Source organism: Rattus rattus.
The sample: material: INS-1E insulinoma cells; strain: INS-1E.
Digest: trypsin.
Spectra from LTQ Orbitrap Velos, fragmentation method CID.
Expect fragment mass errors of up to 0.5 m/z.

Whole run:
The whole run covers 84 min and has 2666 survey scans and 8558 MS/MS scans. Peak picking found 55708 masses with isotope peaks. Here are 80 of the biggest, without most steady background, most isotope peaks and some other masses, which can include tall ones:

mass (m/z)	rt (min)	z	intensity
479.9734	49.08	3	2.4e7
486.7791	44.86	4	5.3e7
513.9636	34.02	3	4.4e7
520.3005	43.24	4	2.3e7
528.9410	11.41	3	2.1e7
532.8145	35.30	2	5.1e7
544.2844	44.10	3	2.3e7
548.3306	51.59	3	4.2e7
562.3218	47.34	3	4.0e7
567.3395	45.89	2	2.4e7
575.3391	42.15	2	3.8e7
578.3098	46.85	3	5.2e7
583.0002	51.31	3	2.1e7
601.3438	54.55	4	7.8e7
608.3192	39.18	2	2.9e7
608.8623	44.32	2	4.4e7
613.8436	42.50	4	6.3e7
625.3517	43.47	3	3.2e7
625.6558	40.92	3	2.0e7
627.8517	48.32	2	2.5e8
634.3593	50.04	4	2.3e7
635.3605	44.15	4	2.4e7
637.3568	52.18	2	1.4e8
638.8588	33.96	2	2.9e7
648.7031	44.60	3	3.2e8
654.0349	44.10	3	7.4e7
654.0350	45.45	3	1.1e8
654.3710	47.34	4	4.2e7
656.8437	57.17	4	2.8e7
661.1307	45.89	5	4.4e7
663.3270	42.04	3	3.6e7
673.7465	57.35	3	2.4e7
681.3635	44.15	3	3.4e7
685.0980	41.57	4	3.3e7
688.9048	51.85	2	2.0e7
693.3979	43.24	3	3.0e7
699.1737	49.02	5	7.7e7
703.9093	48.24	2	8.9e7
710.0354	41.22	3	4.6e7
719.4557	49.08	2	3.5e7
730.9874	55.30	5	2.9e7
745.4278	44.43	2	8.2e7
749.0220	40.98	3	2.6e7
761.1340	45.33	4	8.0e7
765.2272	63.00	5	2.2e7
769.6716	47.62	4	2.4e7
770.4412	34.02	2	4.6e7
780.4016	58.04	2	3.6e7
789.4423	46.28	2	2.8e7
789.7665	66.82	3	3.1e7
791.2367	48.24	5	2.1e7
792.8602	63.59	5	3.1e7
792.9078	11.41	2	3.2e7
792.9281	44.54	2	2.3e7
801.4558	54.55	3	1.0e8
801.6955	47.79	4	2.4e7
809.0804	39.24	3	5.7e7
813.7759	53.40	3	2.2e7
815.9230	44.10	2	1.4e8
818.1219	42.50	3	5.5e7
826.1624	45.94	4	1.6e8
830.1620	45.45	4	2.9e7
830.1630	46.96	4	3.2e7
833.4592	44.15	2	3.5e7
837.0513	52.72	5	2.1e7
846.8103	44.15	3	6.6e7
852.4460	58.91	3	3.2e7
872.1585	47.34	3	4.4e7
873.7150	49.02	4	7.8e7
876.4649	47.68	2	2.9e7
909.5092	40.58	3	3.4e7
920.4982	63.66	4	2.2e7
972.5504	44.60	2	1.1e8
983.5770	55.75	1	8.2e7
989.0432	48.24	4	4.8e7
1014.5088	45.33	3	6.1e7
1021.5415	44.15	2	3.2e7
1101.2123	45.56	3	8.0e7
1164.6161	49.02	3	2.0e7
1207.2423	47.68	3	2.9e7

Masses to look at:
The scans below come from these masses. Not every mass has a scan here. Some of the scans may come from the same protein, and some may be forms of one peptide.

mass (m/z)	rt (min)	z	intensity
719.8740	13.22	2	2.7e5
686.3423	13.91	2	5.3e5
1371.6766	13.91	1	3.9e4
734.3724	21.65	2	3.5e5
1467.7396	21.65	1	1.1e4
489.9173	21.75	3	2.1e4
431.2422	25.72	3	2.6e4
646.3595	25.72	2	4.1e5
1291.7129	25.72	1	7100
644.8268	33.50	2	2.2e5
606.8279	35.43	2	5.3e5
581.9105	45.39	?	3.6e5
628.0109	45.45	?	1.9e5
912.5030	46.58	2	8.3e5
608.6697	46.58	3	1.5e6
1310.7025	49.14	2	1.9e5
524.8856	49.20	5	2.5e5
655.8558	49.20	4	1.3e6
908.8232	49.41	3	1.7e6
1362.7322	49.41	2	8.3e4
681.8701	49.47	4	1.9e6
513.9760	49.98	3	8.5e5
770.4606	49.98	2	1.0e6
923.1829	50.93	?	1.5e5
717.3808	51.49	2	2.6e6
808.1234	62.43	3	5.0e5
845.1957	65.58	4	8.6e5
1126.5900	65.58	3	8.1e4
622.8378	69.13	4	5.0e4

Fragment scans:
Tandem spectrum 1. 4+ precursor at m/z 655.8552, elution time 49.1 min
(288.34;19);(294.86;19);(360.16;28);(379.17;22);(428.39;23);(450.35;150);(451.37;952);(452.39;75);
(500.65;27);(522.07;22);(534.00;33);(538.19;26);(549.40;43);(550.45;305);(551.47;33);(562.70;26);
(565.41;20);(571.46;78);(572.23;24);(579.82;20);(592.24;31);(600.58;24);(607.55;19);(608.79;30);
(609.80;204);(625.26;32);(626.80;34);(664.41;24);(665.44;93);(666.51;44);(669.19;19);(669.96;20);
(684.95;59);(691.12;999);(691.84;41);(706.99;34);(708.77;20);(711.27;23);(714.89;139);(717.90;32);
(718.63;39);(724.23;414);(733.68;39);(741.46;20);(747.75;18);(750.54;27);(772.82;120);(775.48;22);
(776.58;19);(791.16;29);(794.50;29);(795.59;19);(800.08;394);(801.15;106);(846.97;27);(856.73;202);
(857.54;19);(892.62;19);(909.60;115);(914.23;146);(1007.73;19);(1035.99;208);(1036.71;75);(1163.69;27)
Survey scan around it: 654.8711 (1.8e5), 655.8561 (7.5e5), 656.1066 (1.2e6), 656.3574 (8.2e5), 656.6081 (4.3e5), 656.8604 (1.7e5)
Candidate: [+304.2054]-SLLDEHHISYVIDEDVK[+304.2054]
Probability correct: 0.99
Other possibilities: none found
Source protein: Cytospin-A (Specc1l, Q2KN99, Rattus norvegicus)
Peaks accounted for:
y1: 451.37
y2: 550.45
y3: 665.44
y4: 794.50
y5: 909.60
b10++: 750.54
b11++: 800.08
b12++: 856.73
b13++: 914.23
b13+++: 609.80
b15++: 1035.99
b15+++: 691.12
b16+++: 724.23
y1 iso1: 452.39
y2 iso1: 551.47
y3 iso1: 666.51
y4 iso1: 795.59

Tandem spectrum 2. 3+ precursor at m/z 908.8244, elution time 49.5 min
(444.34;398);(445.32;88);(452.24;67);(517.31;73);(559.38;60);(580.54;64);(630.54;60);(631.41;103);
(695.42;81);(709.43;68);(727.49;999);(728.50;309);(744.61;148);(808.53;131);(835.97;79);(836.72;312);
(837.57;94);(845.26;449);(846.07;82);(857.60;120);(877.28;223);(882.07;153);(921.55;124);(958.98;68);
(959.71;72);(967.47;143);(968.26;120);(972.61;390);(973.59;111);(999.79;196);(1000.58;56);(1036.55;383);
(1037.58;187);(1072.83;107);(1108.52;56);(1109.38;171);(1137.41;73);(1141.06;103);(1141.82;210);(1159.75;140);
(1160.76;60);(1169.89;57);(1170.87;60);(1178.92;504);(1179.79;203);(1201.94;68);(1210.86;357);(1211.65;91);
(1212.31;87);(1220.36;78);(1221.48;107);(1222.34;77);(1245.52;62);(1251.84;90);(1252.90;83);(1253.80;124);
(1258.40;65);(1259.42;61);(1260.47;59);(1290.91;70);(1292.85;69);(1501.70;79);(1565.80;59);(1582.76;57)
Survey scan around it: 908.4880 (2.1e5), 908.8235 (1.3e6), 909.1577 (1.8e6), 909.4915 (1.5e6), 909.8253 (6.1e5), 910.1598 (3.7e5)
Candidate: [+304.2054]-M[+15.9949]ENIIDQC[+57.0215]LQK[+304.2054]PADVIGR
Probability correct: 0.99
Other possibilities: none found
Source protein: Anaphase-promoting complex subunit 4 (Anapc4, A0ABK0LM14, Rattus norvegicus)
Peaks accounted for:
y4: 444.34
y5: 559.38
y6: 630.54
y7: 727.49
y8: 1159.75
y8++: 580.54
y12++: 845.26
y14++: 958.98
y16++: 1072.83
y17++: 1137.41
b1: 452.24
b3: 695.42
b4: 808.53
b5: 921.55
b6: 1036.55
b10: 1565.80
b11++: 999.79
b14++: 1141.06
y7-H2O: 709.43
y12-H2O++: 835.97
y4 iso1: 445.32
y7 iso1: 728.50
b6 iso1: 1037.58
y8 iso1: 1160.76

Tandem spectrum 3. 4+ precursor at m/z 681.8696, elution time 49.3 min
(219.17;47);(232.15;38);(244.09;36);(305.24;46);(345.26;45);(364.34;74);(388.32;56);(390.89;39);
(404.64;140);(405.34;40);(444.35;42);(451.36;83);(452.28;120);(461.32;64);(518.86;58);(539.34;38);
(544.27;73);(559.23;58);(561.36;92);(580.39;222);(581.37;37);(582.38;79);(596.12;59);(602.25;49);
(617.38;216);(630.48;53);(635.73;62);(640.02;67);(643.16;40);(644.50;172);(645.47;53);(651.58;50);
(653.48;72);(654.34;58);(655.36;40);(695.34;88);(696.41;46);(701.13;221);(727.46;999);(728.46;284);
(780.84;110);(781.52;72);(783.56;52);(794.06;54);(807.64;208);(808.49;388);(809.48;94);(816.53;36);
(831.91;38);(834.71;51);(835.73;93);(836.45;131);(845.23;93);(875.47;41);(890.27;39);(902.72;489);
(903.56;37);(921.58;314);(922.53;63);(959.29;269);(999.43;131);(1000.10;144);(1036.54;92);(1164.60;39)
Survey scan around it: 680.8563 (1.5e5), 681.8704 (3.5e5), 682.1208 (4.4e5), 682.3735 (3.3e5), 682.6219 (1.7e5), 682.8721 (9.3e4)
Same neutral mass as scan 2, in a different charge state and at about the same time. Shared peaks include scan 2's b6, b11++, y4, y6, y7, y8++, y12++ and y14++.
Candidate: [+304.2054]-M[+15.9949]ENIIDQC[+57.0215]LQK[+304.2054]PADVIGR
Probability correct: 0.99
Other possibilities: none found
Source protein: Anaphase-promoting complex subunit 4 (Anapc4, A0ABK0LM14, Rattus norvegicus)
Peaks accounted for:
y2: 232.15
y3: 345.26
y4: 444.35
y6: 630.48
y7: 727.46
y7++: 364.34
y8++: 580.39
y9++: 644.50
y10++: 701.13
y11++: 780.84
y12++: 845.23
y13++: 902.72
y14++: 959.29
b1: 452.28
b3: 695.34
b4: 808.49
b5: 921.58
b6: 1036.54
b7: 1164.60
b10++: 783.56
b11++: 999.43
b3 iso1: 696.41
y7 iso1: 728.46
b4 iso1: 809.48
b5 iso1: 922.53

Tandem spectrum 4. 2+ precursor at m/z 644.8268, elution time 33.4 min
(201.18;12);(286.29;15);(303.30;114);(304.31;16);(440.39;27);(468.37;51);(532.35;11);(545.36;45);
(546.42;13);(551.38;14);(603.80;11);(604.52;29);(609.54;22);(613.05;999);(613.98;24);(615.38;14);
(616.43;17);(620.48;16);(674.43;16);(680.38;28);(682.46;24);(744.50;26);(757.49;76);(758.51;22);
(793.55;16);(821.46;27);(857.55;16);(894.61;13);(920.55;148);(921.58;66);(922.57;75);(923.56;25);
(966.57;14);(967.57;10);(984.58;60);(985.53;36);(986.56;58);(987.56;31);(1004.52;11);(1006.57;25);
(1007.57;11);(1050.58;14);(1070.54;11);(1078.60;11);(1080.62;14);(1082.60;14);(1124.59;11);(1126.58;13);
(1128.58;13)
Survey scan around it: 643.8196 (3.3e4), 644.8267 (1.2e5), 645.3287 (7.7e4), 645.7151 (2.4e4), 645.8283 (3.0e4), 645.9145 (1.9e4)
Candidate: [+304.2054]-YM[+15.9949]ELEQR
Probability correct: 0.90
Other possibilities: none found
Source protein: Cytospin-A (Specc1l, Q2KN99, Rattus norvegicus)
Peaks accounted for:
y2: 303.30
y4: 545.36
y6: 821.46
b1: 468.37
b3: 744.50
b4: 857.55
b5: 986.56
a1: 440.39
y4 iso1: 546.42
b5 iso1: 987.56

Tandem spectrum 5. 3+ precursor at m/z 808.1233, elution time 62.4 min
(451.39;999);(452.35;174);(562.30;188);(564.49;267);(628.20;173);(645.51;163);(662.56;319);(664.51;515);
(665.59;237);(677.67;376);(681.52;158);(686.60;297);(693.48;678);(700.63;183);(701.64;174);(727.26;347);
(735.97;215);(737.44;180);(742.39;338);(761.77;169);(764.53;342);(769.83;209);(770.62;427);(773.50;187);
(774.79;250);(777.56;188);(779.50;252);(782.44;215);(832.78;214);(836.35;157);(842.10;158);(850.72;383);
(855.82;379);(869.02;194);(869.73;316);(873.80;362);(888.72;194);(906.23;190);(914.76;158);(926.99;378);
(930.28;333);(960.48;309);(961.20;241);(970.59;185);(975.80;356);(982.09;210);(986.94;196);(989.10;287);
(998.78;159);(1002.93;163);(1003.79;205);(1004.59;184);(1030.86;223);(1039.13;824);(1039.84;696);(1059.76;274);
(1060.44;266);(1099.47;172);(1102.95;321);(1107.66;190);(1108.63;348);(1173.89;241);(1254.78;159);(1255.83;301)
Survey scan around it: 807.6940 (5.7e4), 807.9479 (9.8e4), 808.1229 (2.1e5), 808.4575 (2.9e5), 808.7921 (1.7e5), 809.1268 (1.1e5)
Candidate: [+304.2054]-MQELEDGSPRIGQILK[+304.2054]
Probability correct: 0.25
Other possibilities: anything else (0.75)
Source protein: Somatotropin (Gh1, P01244, Rattus norvegicus), if the peptide is right
Peaks accounted for:
y1: 451.39
y3: 677.67
y6: 975.80
b3: 693.48
b7: 1107.66
b13++: 873.80
b15++: 986.94
y2 or b2: 564.49
y14++ or b14++: 930.28
y1 iso1: 452.35

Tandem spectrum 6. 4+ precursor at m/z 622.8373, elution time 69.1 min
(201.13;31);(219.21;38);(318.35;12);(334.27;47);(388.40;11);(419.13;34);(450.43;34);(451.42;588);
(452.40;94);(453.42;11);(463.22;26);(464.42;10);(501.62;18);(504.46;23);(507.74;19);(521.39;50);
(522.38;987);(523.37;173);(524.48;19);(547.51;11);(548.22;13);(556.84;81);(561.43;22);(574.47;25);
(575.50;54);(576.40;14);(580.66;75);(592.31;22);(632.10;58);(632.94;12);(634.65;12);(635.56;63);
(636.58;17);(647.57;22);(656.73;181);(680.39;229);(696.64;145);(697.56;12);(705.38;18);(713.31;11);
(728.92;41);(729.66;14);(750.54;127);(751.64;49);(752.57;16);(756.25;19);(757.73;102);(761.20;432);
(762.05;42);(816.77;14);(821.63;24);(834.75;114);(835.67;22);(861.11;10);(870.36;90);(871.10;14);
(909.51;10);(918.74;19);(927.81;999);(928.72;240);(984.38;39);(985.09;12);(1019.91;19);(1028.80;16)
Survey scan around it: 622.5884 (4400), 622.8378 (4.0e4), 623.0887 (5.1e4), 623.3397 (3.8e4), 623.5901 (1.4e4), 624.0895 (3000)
Candidate: [+304.2054]-FHNLEGFLEEFADIAK[+304.2054]
Probability correct: 0.99
Other possibilities: none found
Source protein: Chromodomain-helicase-DNA-binding protein 4 (Chd4, E9PU01, Rattus norvegicus)
Peaks accounted for:
y1: 451.42
y2: 522.38
y3: 635.56
y4: 750.54
y5: 821.63
b7++: 575.50
b8++: 632.10
b9++: 696.64
b10++: 761.20
b11++: 834.75
b12++: 870.36
b13++: 927.81
b14++: 984.38
y2-H2O: 504.46
a2: 561.43
y2 iso1: 523.37
y3 iso1: 636.58
y4 iso1: 751.64

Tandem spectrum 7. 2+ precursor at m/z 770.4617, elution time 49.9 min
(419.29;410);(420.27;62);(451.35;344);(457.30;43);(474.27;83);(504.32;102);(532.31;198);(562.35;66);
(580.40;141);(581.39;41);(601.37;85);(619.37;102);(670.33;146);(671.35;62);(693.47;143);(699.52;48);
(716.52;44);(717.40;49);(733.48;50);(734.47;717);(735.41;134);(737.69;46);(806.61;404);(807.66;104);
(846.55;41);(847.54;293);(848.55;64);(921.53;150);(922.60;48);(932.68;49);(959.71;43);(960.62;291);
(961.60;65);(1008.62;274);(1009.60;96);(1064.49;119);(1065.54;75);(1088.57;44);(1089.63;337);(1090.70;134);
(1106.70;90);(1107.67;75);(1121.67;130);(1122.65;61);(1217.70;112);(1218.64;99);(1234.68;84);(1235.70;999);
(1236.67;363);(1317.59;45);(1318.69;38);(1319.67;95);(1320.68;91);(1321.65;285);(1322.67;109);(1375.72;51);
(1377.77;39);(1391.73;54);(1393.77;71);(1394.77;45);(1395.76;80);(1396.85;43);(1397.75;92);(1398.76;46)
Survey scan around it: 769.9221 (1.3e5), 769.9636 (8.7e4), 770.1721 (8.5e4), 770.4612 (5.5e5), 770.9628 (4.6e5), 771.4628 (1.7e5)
Candidate: [+304.2054]-NLSDLLEK[+304.2054]
Probability correct: 0.99
Other possibilities: none found
Source protein: Protein O-glucosyltransferase 3 (Poglut3, Q566E5, Rattus norvegicus)
Peaks accounted for:
y1: 451.35
y2: 580.40
y3: 693.47
y4: 806.61
y5: 921.53
y6: 1008.62
y7: 1121.67
b1: 419.29
b2: 532.31
b3: 619.37
b4: 734.47
b5: 847.54
b6: 960.62
b7: 1089.63
y2-H2O: 562.35
b3-H2O: 601.37
b4-H2O: 716.52
b4-NH3: 717.40
a2: 504.32
a6: 932.68
b1 iso1: 420.27
y2 iso1: 581.39
b4 iso1: 735.41
y4 iso1: 807.66
b5 iso1: 848.55
y5 iso1: 922.60
b6 iso1: 961.60
y6 iso1: 1009.60
b7 iso1: 1090.70
y7 iso1: 1122.65

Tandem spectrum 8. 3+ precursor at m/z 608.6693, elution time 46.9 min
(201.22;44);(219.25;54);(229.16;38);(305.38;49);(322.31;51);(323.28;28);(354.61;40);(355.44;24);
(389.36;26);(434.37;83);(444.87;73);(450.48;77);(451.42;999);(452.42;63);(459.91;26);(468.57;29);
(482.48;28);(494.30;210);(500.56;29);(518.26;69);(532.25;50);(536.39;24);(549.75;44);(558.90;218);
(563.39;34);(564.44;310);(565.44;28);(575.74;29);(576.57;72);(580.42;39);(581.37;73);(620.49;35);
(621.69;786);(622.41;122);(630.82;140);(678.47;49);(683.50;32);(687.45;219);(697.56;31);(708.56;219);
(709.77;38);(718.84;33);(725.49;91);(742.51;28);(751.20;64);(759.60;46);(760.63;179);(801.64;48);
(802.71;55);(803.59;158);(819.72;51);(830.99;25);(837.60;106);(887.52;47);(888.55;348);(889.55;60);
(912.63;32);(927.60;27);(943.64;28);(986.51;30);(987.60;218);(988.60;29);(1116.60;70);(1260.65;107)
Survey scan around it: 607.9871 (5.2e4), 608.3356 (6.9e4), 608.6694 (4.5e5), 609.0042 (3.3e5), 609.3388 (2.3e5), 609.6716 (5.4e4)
Candidate: [+304.2054]-EFSGYVESGLK[+304.2054]
Probability correct: 0.99
Other possibilities: none found
Source protein: Annexin (Anxa7, F7F6D1, Rattus norvegicus)
Peaks accounted for:
y1: 451.42
y2: 564.44
y4: 708.56
y5: 837.60
y9++: 622.41
b1: 434.37
b2: 581.37
b4: 725.49
b5: 888.55
b5++: 444.87
b6: 987.60
b6++: 494.30
b7: 1116.60
b7++: 558.90
b9: 1260.65
b9++: 630.82
b2-H2O: 563.39
b10-H2O++: 678.47
y1 iso1: 452.42
y2 iso1: 565.44
b5 iso1: 889.55
b6 iso1: 988.60

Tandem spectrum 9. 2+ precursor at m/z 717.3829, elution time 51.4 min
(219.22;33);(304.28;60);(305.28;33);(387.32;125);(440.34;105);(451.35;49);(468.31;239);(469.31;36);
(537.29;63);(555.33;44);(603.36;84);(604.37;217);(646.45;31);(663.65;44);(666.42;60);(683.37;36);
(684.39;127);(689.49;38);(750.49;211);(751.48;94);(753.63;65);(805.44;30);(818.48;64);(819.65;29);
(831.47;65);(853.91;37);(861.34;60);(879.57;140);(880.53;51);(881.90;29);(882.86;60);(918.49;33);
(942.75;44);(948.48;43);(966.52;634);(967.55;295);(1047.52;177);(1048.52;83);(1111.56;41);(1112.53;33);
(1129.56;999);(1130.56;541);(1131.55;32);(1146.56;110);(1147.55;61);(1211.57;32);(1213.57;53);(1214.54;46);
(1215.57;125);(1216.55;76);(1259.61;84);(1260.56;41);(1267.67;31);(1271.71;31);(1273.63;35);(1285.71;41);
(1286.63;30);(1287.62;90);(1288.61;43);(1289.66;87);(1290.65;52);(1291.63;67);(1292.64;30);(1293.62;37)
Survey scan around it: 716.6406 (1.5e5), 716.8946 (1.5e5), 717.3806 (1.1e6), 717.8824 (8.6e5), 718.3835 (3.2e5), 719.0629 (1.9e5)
Candidate: [+304.2054]-YSEFSEVLR
Probability correct: 0.99
Other possibilities: none found
Source protein: Growth hormone receptor (Ghr, P16310, Rattus norvegicus)
Peaks accounted for:
y3: 387.32
y5: 603.36
y6: 750.49
y7: 879.57
y8: 966.52
b1: 468.31
b2: 555.33
b3: 684.39
b4: 831.47
b5: 918.49
b6: 1047.52
b7: 1146.56
b8: 1259.61
y8-H2O: 948.48
b2-H2O: 537.29
b3-H2O: 666.42
b7-NH3: 1129.56
a1: 440.34
b1 iso1: 469.31
y6 iso1: 751.48
y7 iso1: 880.53
y8 iso1: 967.55
b6 iso1: 1048.52
b7-NH3 iso1: 1130.56
b7 iso1: 1147.55
b8 iso1: 1260.56

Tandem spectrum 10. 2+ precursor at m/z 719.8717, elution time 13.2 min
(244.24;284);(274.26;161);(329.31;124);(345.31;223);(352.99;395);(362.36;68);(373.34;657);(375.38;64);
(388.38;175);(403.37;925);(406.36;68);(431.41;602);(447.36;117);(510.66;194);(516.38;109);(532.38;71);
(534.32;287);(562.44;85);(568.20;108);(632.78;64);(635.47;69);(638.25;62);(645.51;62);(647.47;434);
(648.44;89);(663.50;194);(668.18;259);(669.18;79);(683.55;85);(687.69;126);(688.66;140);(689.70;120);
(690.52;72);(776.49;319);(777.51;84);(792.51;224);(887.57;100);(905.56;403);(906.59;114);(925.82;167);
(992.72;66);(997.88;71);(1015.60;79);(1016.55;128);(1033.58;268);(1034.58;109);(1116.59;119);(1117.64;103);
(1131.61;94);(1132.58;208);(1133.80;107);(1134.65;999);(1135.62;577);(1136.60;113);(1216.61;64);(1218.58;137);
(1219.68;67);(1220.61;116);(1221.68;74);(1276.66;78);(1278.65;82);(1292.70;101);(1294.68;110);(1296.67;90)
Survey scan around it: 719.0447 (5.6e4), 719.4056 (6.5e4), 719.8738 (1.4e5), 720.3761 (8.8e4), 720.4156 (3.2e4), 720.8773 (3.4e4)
Candidate: [+304.2054]-TQEELSGQSR
Probability correct: 0.99
Other possibilities: none found
Source protein: Unconventional myosin-XIX (Myo19, D3Z8I9, Rattus norvegicus)
Peaks accounted for:
y4: 447.36
y6: 647.47
y7: 776.49
y8: 905.56
y9: 1033.58
b1: 406.36
b3: 663.50
b4: 792.51
b6: 992.72
y2-H2O: 244.24
y9-H2O: 1015.60
y9-NH3: 1016.55
b3-H2O: 645.51
b5-H2O: 887.57
a3: 635.47
b2-H2O or y5-H2O: 516.38
y5 or b2: 534.32
y6 iso1: 648.44
y7 iso1: 777.51
y8 iso1: 906.59
y9 iso1: 1034.58

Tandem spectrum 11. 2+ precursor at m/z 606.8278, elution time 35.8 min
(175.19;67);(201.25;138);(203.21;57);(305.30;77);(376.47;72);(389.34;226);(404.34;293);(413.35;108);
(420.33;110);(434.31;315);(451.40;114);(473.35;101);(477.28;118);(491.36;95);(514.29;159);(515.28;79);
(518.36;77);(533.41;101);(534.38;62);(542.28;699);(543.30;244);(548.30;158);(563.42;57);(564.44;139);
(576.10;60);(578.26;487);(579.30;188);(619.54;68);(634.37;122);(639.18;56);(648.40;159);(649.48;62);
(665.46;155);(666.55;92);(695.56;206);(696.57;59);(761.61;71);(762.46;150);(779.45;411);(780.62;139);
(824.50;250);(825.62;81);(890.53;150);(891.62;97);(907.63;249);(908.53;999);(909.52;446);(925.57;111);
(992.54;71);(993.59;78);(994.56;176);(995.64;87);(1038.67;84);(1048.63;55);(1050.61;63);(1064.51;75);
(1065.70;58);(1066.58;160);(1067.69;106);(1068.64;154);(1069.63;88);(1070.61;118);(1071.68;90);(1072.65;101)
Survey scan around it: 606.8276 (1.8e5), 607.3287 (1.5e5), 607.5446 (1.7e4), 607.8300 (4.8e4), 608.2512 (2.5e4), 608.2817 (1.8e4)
Candidate: [+304.2054]-ENFETLR
Probability correct: 0.99
Other possibilities: none found
Source protein: Polysaccharide biosynthesis domain containing 1 (Pbdc1, G3V6C3, Rattus norvegicus)
Peaks accounted for:
y1: 175.19
y3: 389.34
y4: 518.36
y5: 665.46
y6: 779.45
b1: 434.31
b2: 548.30
b3: 695.56
b4: 824.50
b5: 925.57
b6: 1038.67
y5-NH3: 648.40
y6-H2O: 761.61
y6-NH3: 762.46
b5-NH3: 908.53
y5-NH3 iso1: 649.48
b3 iso1: 696.57
y6 iso1: 780.62
b4 iso1: 825.62
b5-NH3 iso1: 909.52

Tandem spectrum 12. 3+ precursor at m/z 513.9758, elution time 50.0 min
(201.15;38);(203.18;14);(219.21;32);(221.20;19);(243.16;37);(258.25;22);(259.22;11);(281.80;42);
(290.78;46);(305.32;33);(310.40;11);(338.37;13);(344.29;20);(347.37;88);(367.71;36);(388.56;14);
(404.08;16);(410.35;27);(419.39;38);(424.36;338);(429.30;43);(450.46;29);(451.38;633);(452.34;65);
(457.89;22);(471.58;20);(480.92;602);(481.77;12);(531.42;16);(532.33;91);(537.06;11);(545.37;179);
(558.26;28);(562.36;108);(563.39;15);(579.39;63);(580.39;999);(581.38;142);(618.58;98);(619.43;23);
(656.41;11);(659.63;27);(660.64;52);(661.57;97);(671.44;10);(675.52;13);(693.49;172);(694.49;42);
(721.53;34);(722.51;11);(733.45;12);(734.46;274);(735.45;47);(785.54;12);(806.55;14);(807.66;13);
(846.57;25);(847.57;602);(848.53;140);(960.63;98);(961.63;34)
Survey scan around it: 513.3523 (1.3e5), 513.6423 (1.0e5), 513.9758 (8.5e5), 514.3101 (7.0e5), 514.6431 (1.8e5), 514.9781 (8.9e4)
Same neutral mass as scan 7, at another charge and at about the same time. Shared peaks include scan 7's b3, b4, b5, b6, y1, y2, y3 and y4.
Candidate: [+304.2054]-NLSDLLEK[+304.2054]
Probability correct: 0.99
Other possibilities: none found
Source protein: Protein O-glucosyltransferase 3 (Poglut3, Q566E5, Rattus norvegicus)
Peaks accounted for:
y1: 451.38
y2: 580.39
y2++: 290.78
y3: 693.49
y3++: 347.37
y4: 806.55
b1: 419.39
b2: 532.33
b3: 619.43
b4: 734.46
b4++: 367.71
b5: 847.57
b5++: 424.36
b6: 960.63
b6++: 480.92
b7++: 545.37
y2-H2O: 562.36
y2-H2O iso1: 563.39
y2 iso1: 581.38
y3 iso1: 694.49
b4 iso1: 735.45
b5 iso1: 848.53
b6 iso1: 961.63

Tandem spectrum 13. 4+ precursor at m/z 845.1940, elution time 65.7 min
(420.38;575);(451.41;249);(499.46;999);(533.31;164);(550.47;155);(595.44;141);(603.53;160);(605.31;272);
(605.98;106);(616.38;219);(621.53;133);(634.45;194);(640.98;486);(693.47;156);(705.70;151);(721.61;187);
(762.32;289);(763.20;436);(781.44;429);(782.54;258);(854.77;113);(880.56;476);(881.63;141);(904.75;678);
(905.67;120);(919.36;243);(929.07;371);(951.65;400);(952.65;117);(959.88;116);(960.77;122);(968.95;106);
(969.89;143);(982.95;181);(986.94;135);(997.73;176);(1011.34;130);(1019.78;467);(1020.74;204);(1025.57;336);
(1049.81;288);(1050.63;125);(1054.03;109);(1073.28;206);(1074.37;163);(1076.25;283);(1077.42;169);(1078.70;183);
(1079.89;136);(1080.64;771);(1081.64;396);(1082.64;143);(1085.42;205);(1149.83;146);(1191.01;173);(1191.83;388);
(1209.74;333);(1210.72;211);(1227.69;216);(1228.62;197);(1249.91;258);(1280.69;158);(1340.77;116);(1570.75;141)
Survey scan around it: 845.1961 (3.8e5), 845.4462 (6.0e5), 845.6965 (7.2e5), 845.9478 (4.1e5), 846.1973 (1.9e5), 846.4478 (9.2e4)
Candidate: [+304.2054]-DITFVAEFLTEHFNEAPDLYNRK[+304.2054]
Probability correct: 0.99
Other possibilities: none found
Source protein: Anaphase-promoting complex subunit 4 (Anapc4, A0ABK0LM14, Rattus norvegicus)
Peaks accounted for:
y1: 451.41
y5: 997.73
y5++: 499.46
y7: 1209.74
y8: 1280.69
y8++: 640.98
y9++: 705.70
y12++: 904.75
y12+++: 603.53
y13++: 968.95
y14++: 1019.78
y16++: 1149.83
y18++: 1249.91
y22+++: 986.94
b1: 420.38
b2: 533.31
b3: 634.45
b4: 781.44
b5: 880.56
b6: 951.65
b7: 1080.64
b8: 1227.69
b9: 1340.77
b11: 1570.75
b12++: 854.77
b15++: 1049.81
b16++: 1085.42
b18++: 1191.01
b3-H2O: 616.38
y3 or b10++: 721.61
y15++ or b16-H2O++: 1076.25
b4 iso1: 782.54
b5 iso1: 881.63
b6 iso1: 952.65
b7 iso1: 1081.64
y7 iso1: 1210.72
b8 iso1: 1228.62

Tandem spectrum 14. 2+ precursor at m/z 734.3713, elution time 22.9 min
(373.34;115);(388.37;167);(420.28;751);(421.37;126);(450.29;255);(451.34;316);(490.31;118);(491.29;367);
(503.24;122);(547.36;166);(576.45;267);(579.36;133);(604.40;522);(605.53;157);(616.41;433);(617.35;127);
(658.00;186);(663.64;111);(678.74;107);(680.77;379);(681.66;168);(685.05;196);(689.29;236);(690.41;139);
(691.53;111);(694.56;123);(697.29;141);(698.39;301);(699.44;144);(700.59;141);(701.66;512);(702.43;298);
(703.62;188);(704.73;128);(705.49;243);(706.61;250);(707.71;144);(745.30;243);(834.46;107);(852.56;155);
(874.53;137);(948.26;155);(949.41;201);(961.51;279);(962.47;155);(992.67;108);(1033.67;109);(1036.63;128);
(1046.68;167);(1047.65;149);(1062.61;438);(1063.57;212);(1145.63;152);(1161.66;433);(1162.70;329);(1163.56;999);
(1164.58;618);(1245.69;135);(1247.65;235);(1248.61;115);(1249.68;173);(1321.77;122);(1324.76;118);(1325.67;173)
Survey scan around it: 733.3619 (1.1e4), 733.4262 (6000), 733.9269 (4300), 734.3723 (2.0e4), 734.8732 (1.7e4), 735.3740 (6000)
Candidate: [+304.2054]-TTSEELAC[+57.0215]PR
Probability correct: 0.90
Other possibilities: none found
Source protein: Exportin-6 (Xpo6, A6I931, Rattus norvegicus)
Peaks accounted for:
y4: 503.24
y5: 616.41
y6: 745.30
y6++: 373.34
y7: 874.53
y8: 961.51
y9: 1062.61
b5: 852.56
b7: 1036.63
b3-H2O: 576.45
b4-H2O: 705.49
b5-H2O: 834.46
y5 iso1: 617.35
y8 iso1: 962.47
y9 iso1: 1063.57

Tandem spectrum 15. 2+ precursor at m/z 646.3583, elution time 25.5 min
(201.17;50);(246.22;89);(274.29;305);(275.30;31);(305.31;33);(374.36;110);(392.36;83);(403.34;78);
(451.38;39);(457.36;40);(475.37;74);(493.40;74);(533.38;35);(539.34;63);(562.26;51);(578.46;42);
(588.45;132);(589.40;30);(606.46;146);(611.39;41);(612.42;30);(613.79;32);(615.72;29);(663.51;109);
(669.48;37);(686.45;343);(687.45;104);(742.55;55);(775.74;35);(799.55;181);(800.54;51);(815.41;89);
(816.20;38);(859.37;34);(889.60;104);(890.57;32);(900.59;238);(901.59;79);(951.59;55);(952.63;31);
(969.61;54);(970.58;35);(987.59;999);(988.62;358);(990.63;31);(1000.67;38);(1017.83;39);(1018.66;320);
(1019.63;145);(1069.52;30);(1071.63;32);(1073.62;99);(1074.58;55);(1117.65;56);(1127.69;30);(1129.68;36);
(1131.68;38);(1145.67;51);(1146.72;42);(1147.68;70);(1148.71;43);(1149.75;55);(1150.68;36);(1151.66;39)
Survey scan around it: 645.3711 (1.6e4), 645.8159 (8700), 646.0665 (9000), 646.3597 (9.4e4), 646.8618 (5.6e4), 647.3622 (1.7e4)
Candidate: [+304.2054]-STLGPEEVR
Probability correct: 0.99
Other possibilities: none found
Source protein: HEAT repeat containing 5B (Heatr5b, A0ABK0LGW6, Rattus norvegicus)
Peaks accounted for:
y2: 274.29
y3: 403.34
y6: 686.45
y7: 799.55
y8: 900.59
b1: 392.36
b2: 493.40
b3: 606.46
b4: 663.51
b6: 889.60
b7: 1018.66
b8: 1117.65
y5-H2O: 611.39
y6-NH3: 669.48
b2-H2O: 475.37
b3-H2O: 588.45
b5-H2O: 742.55
b7-H2O: 1000.67
a3: 578.46
a7: 990.63
b3-H2O iso1: 589.40
y6 iso1: 687.45
y7 iso1: 800.54
b6 iso1: 890.57
y8 iso1: 901.59
b7 iso1: 1019.63

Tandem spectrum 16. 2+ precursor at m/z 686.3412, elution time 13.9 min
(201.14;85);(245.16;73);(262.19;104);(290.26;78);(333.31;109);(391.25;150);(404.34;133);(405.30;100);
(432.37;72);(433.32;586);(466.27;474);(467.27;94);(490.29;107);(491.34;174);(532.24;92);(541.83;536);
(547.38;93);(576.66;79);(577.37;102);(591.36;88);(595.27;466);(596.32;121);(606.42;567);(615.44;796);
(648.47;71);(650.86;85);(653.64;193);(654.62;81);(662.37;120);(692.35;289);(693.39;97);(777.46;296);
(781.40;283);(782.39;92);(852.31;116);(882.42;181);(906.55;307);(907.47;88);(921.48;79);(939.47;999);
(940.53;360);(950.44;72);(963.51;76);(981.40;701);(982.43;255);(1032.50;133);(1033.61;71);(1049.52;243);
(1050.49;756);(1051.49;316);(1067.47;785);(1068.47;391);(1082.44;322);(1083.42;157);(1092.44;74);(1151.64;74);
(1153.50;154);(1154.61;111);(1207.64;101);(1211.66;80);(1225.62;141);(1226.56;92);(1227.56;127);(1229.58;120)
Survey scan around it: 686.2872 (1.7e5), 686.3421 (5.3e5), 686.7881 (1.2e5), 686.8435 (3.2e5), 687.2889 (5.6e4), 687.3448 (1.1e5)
Candidate: [+304.2054]-QGTGEEGSFR
Probability correct: 0.99
Other possibilities: none found
Source protein: Poly [ADP-ribose] polymerase (Parp3, A0A8I5ZLL0, Rattus norvegicus)
Peaks accounted for:
y4: 466.27
y5: 595.27
y7: 781.40
y8: 882.42
y9: 939.47
b1: 433.32
b2: 490.29
b3: 591.36
b4: 648.47
b5: 777.46
b6: 906.55
b7: 963.51
b8: 1050.49
y5-H2O: 577.37
y9-H2O: 921.48
b8-H2O: 1032.50
y3-H2O or y7++: 391.25
y4 iso1: 467.27
y5 iso1: 596.32
y7 iso1: 782.39
b6 iso1: 907.47
y9 iso1: 940.53
b8 iso1: 1051.49

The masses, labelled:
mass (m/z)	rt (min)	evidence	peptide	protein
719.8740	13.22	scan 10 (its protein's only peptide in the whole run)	[+304.2054]-TQEELSGQSR	Myo19 (rests on one peptide)
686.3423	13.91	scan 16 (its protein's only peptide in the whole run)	[+304.2054]-QGTGEEGSFR	Parp3 (rests on one peptide)
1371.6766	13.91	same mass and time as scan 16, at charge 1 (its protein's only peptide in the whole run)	[+304.2054]-QGTGEEGSFR	Parp3 (rests on one peptide)
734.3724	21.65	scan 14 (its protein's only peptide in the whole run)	[+304.2054]-TTSEELAC[+57.0215]PR	Xpo6 (rests on one peptide)
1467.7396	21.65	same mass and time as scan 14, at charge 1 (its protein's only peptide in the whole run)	[+304.2054]-TTSEELAC[+57.0215]PR	Xpo6 (rests on one peptide)
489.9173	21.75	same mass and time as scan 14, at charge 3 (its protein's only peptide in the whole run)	[+304.2054]-TTSEELAC[+57.0215]PR	Xpo6 (rests on one peptide)
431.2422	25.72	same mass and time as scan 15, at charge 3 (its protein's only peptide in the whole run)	[+304.2054]-STLGPEEVR	Heatr5b (rests on one peptide)
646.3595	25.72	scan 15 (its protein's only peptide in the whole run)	[+304.2054]-STLGPEEVR	Heatr5b (rests on one peptide)
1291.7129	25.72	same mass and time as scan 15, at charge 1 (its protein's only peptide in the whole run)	[+304.2054]-STLGPEEVR	Heatr5b (rests on one peptide)
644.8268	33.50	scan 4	[+304.2054]-YM[+15.9949]ELEQR	Specc1l
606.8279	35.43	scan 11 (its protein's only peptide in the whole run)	[+304.2054]-ENFETLR	Pbdc1 (rests on one peptide)
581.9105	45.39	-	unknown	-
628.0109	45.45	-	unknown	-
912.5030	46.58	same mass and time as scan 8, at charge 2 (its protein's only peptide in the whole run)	[+304.2054]-EFSGYVESGLK[+304.2054]	Anxa7 (rests on one peptide)
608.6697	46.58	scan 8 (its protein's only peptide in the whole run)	[+304.2054]-EFSGYVESGLK[+304.2054]	Anxa7 (rests on one peptide)
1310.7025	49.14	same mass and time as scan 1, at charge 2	[+304.2054]-SLLDEHHISYVIDEDVK[+304.2054]	Specc1l
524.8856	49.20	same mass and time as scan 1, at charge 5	[+304.2054]-SLLDEHHISYVIDEDVK[+304.2054]	Specc1l
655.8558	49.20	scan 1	[+304.2054]-SLLDEHHISYVIDEDVK[+304.2054]	Specc1l
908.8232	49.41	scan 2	[+304.2054]-M[+15.9949]ENIIDQC[+57.0215]LQK[+304.2054]PADVIGR	Anapc4
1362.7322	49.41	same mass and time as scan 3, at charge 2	[+304.2054]-M[+15.9949]ENIIDQC[+57.0215]LQK[+304.2054]PADVIGR	Anapc4
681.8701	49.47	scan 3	[+304.2054]-M[+15.9949]ENIIDQC[+57.0215]LQK[+304.2054]PADVIGR	Anapc4
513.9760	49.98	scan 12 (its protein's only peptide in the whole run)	[+304.2054]-NLSDLLEK[+304.2054]	Poglut3 (rests on one peptide)
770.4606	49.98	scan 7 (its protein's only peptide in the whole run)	[+304.2054]-NLSDLLEK[+304.2054]	Poglut3 (rests on one peptide)
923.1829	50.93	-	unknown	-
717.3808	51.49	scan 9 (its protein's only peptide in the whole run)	[+304.2054]-YSEFSEVLR	Ghr (rests on one peptide)
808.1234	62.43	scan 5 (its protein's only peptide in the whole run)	[+304.2054]-MQELEDGSPRIGQILK[+304.2054] (only a guess)	Gh1, if the peptide is right (rests on one peptide)
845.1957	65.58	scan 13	[+304.2054]-DITFVAEFLTEHFNEAPDLYNRK[+304.2054]	Anapc4
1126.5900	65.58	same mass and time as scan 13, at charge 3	[+304.2054]-DITFVAEFLTEHFNEAPDLYNRK[+304.2054]	Anapc4
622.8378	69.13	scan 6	[+304.2054]-FHNLEGFLEEFADIAK[+304.2054]	Chd4

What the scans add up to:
- Scans 1 and 4: 2 peptides of Cytospin-A (Specc1l, Q2KN99, Rattus norvegicus). These scans cover residues 469-485 and 489-495 of its 1118 residues.
- Scans 2, 3 and 13: 2 peptides of Anaphase-promoting complex subunit 4 (Anapc4, A0ABK0LM14, Rattus norvegicus). These scans cover residues 458-480 and 543-560 of its 821 residues.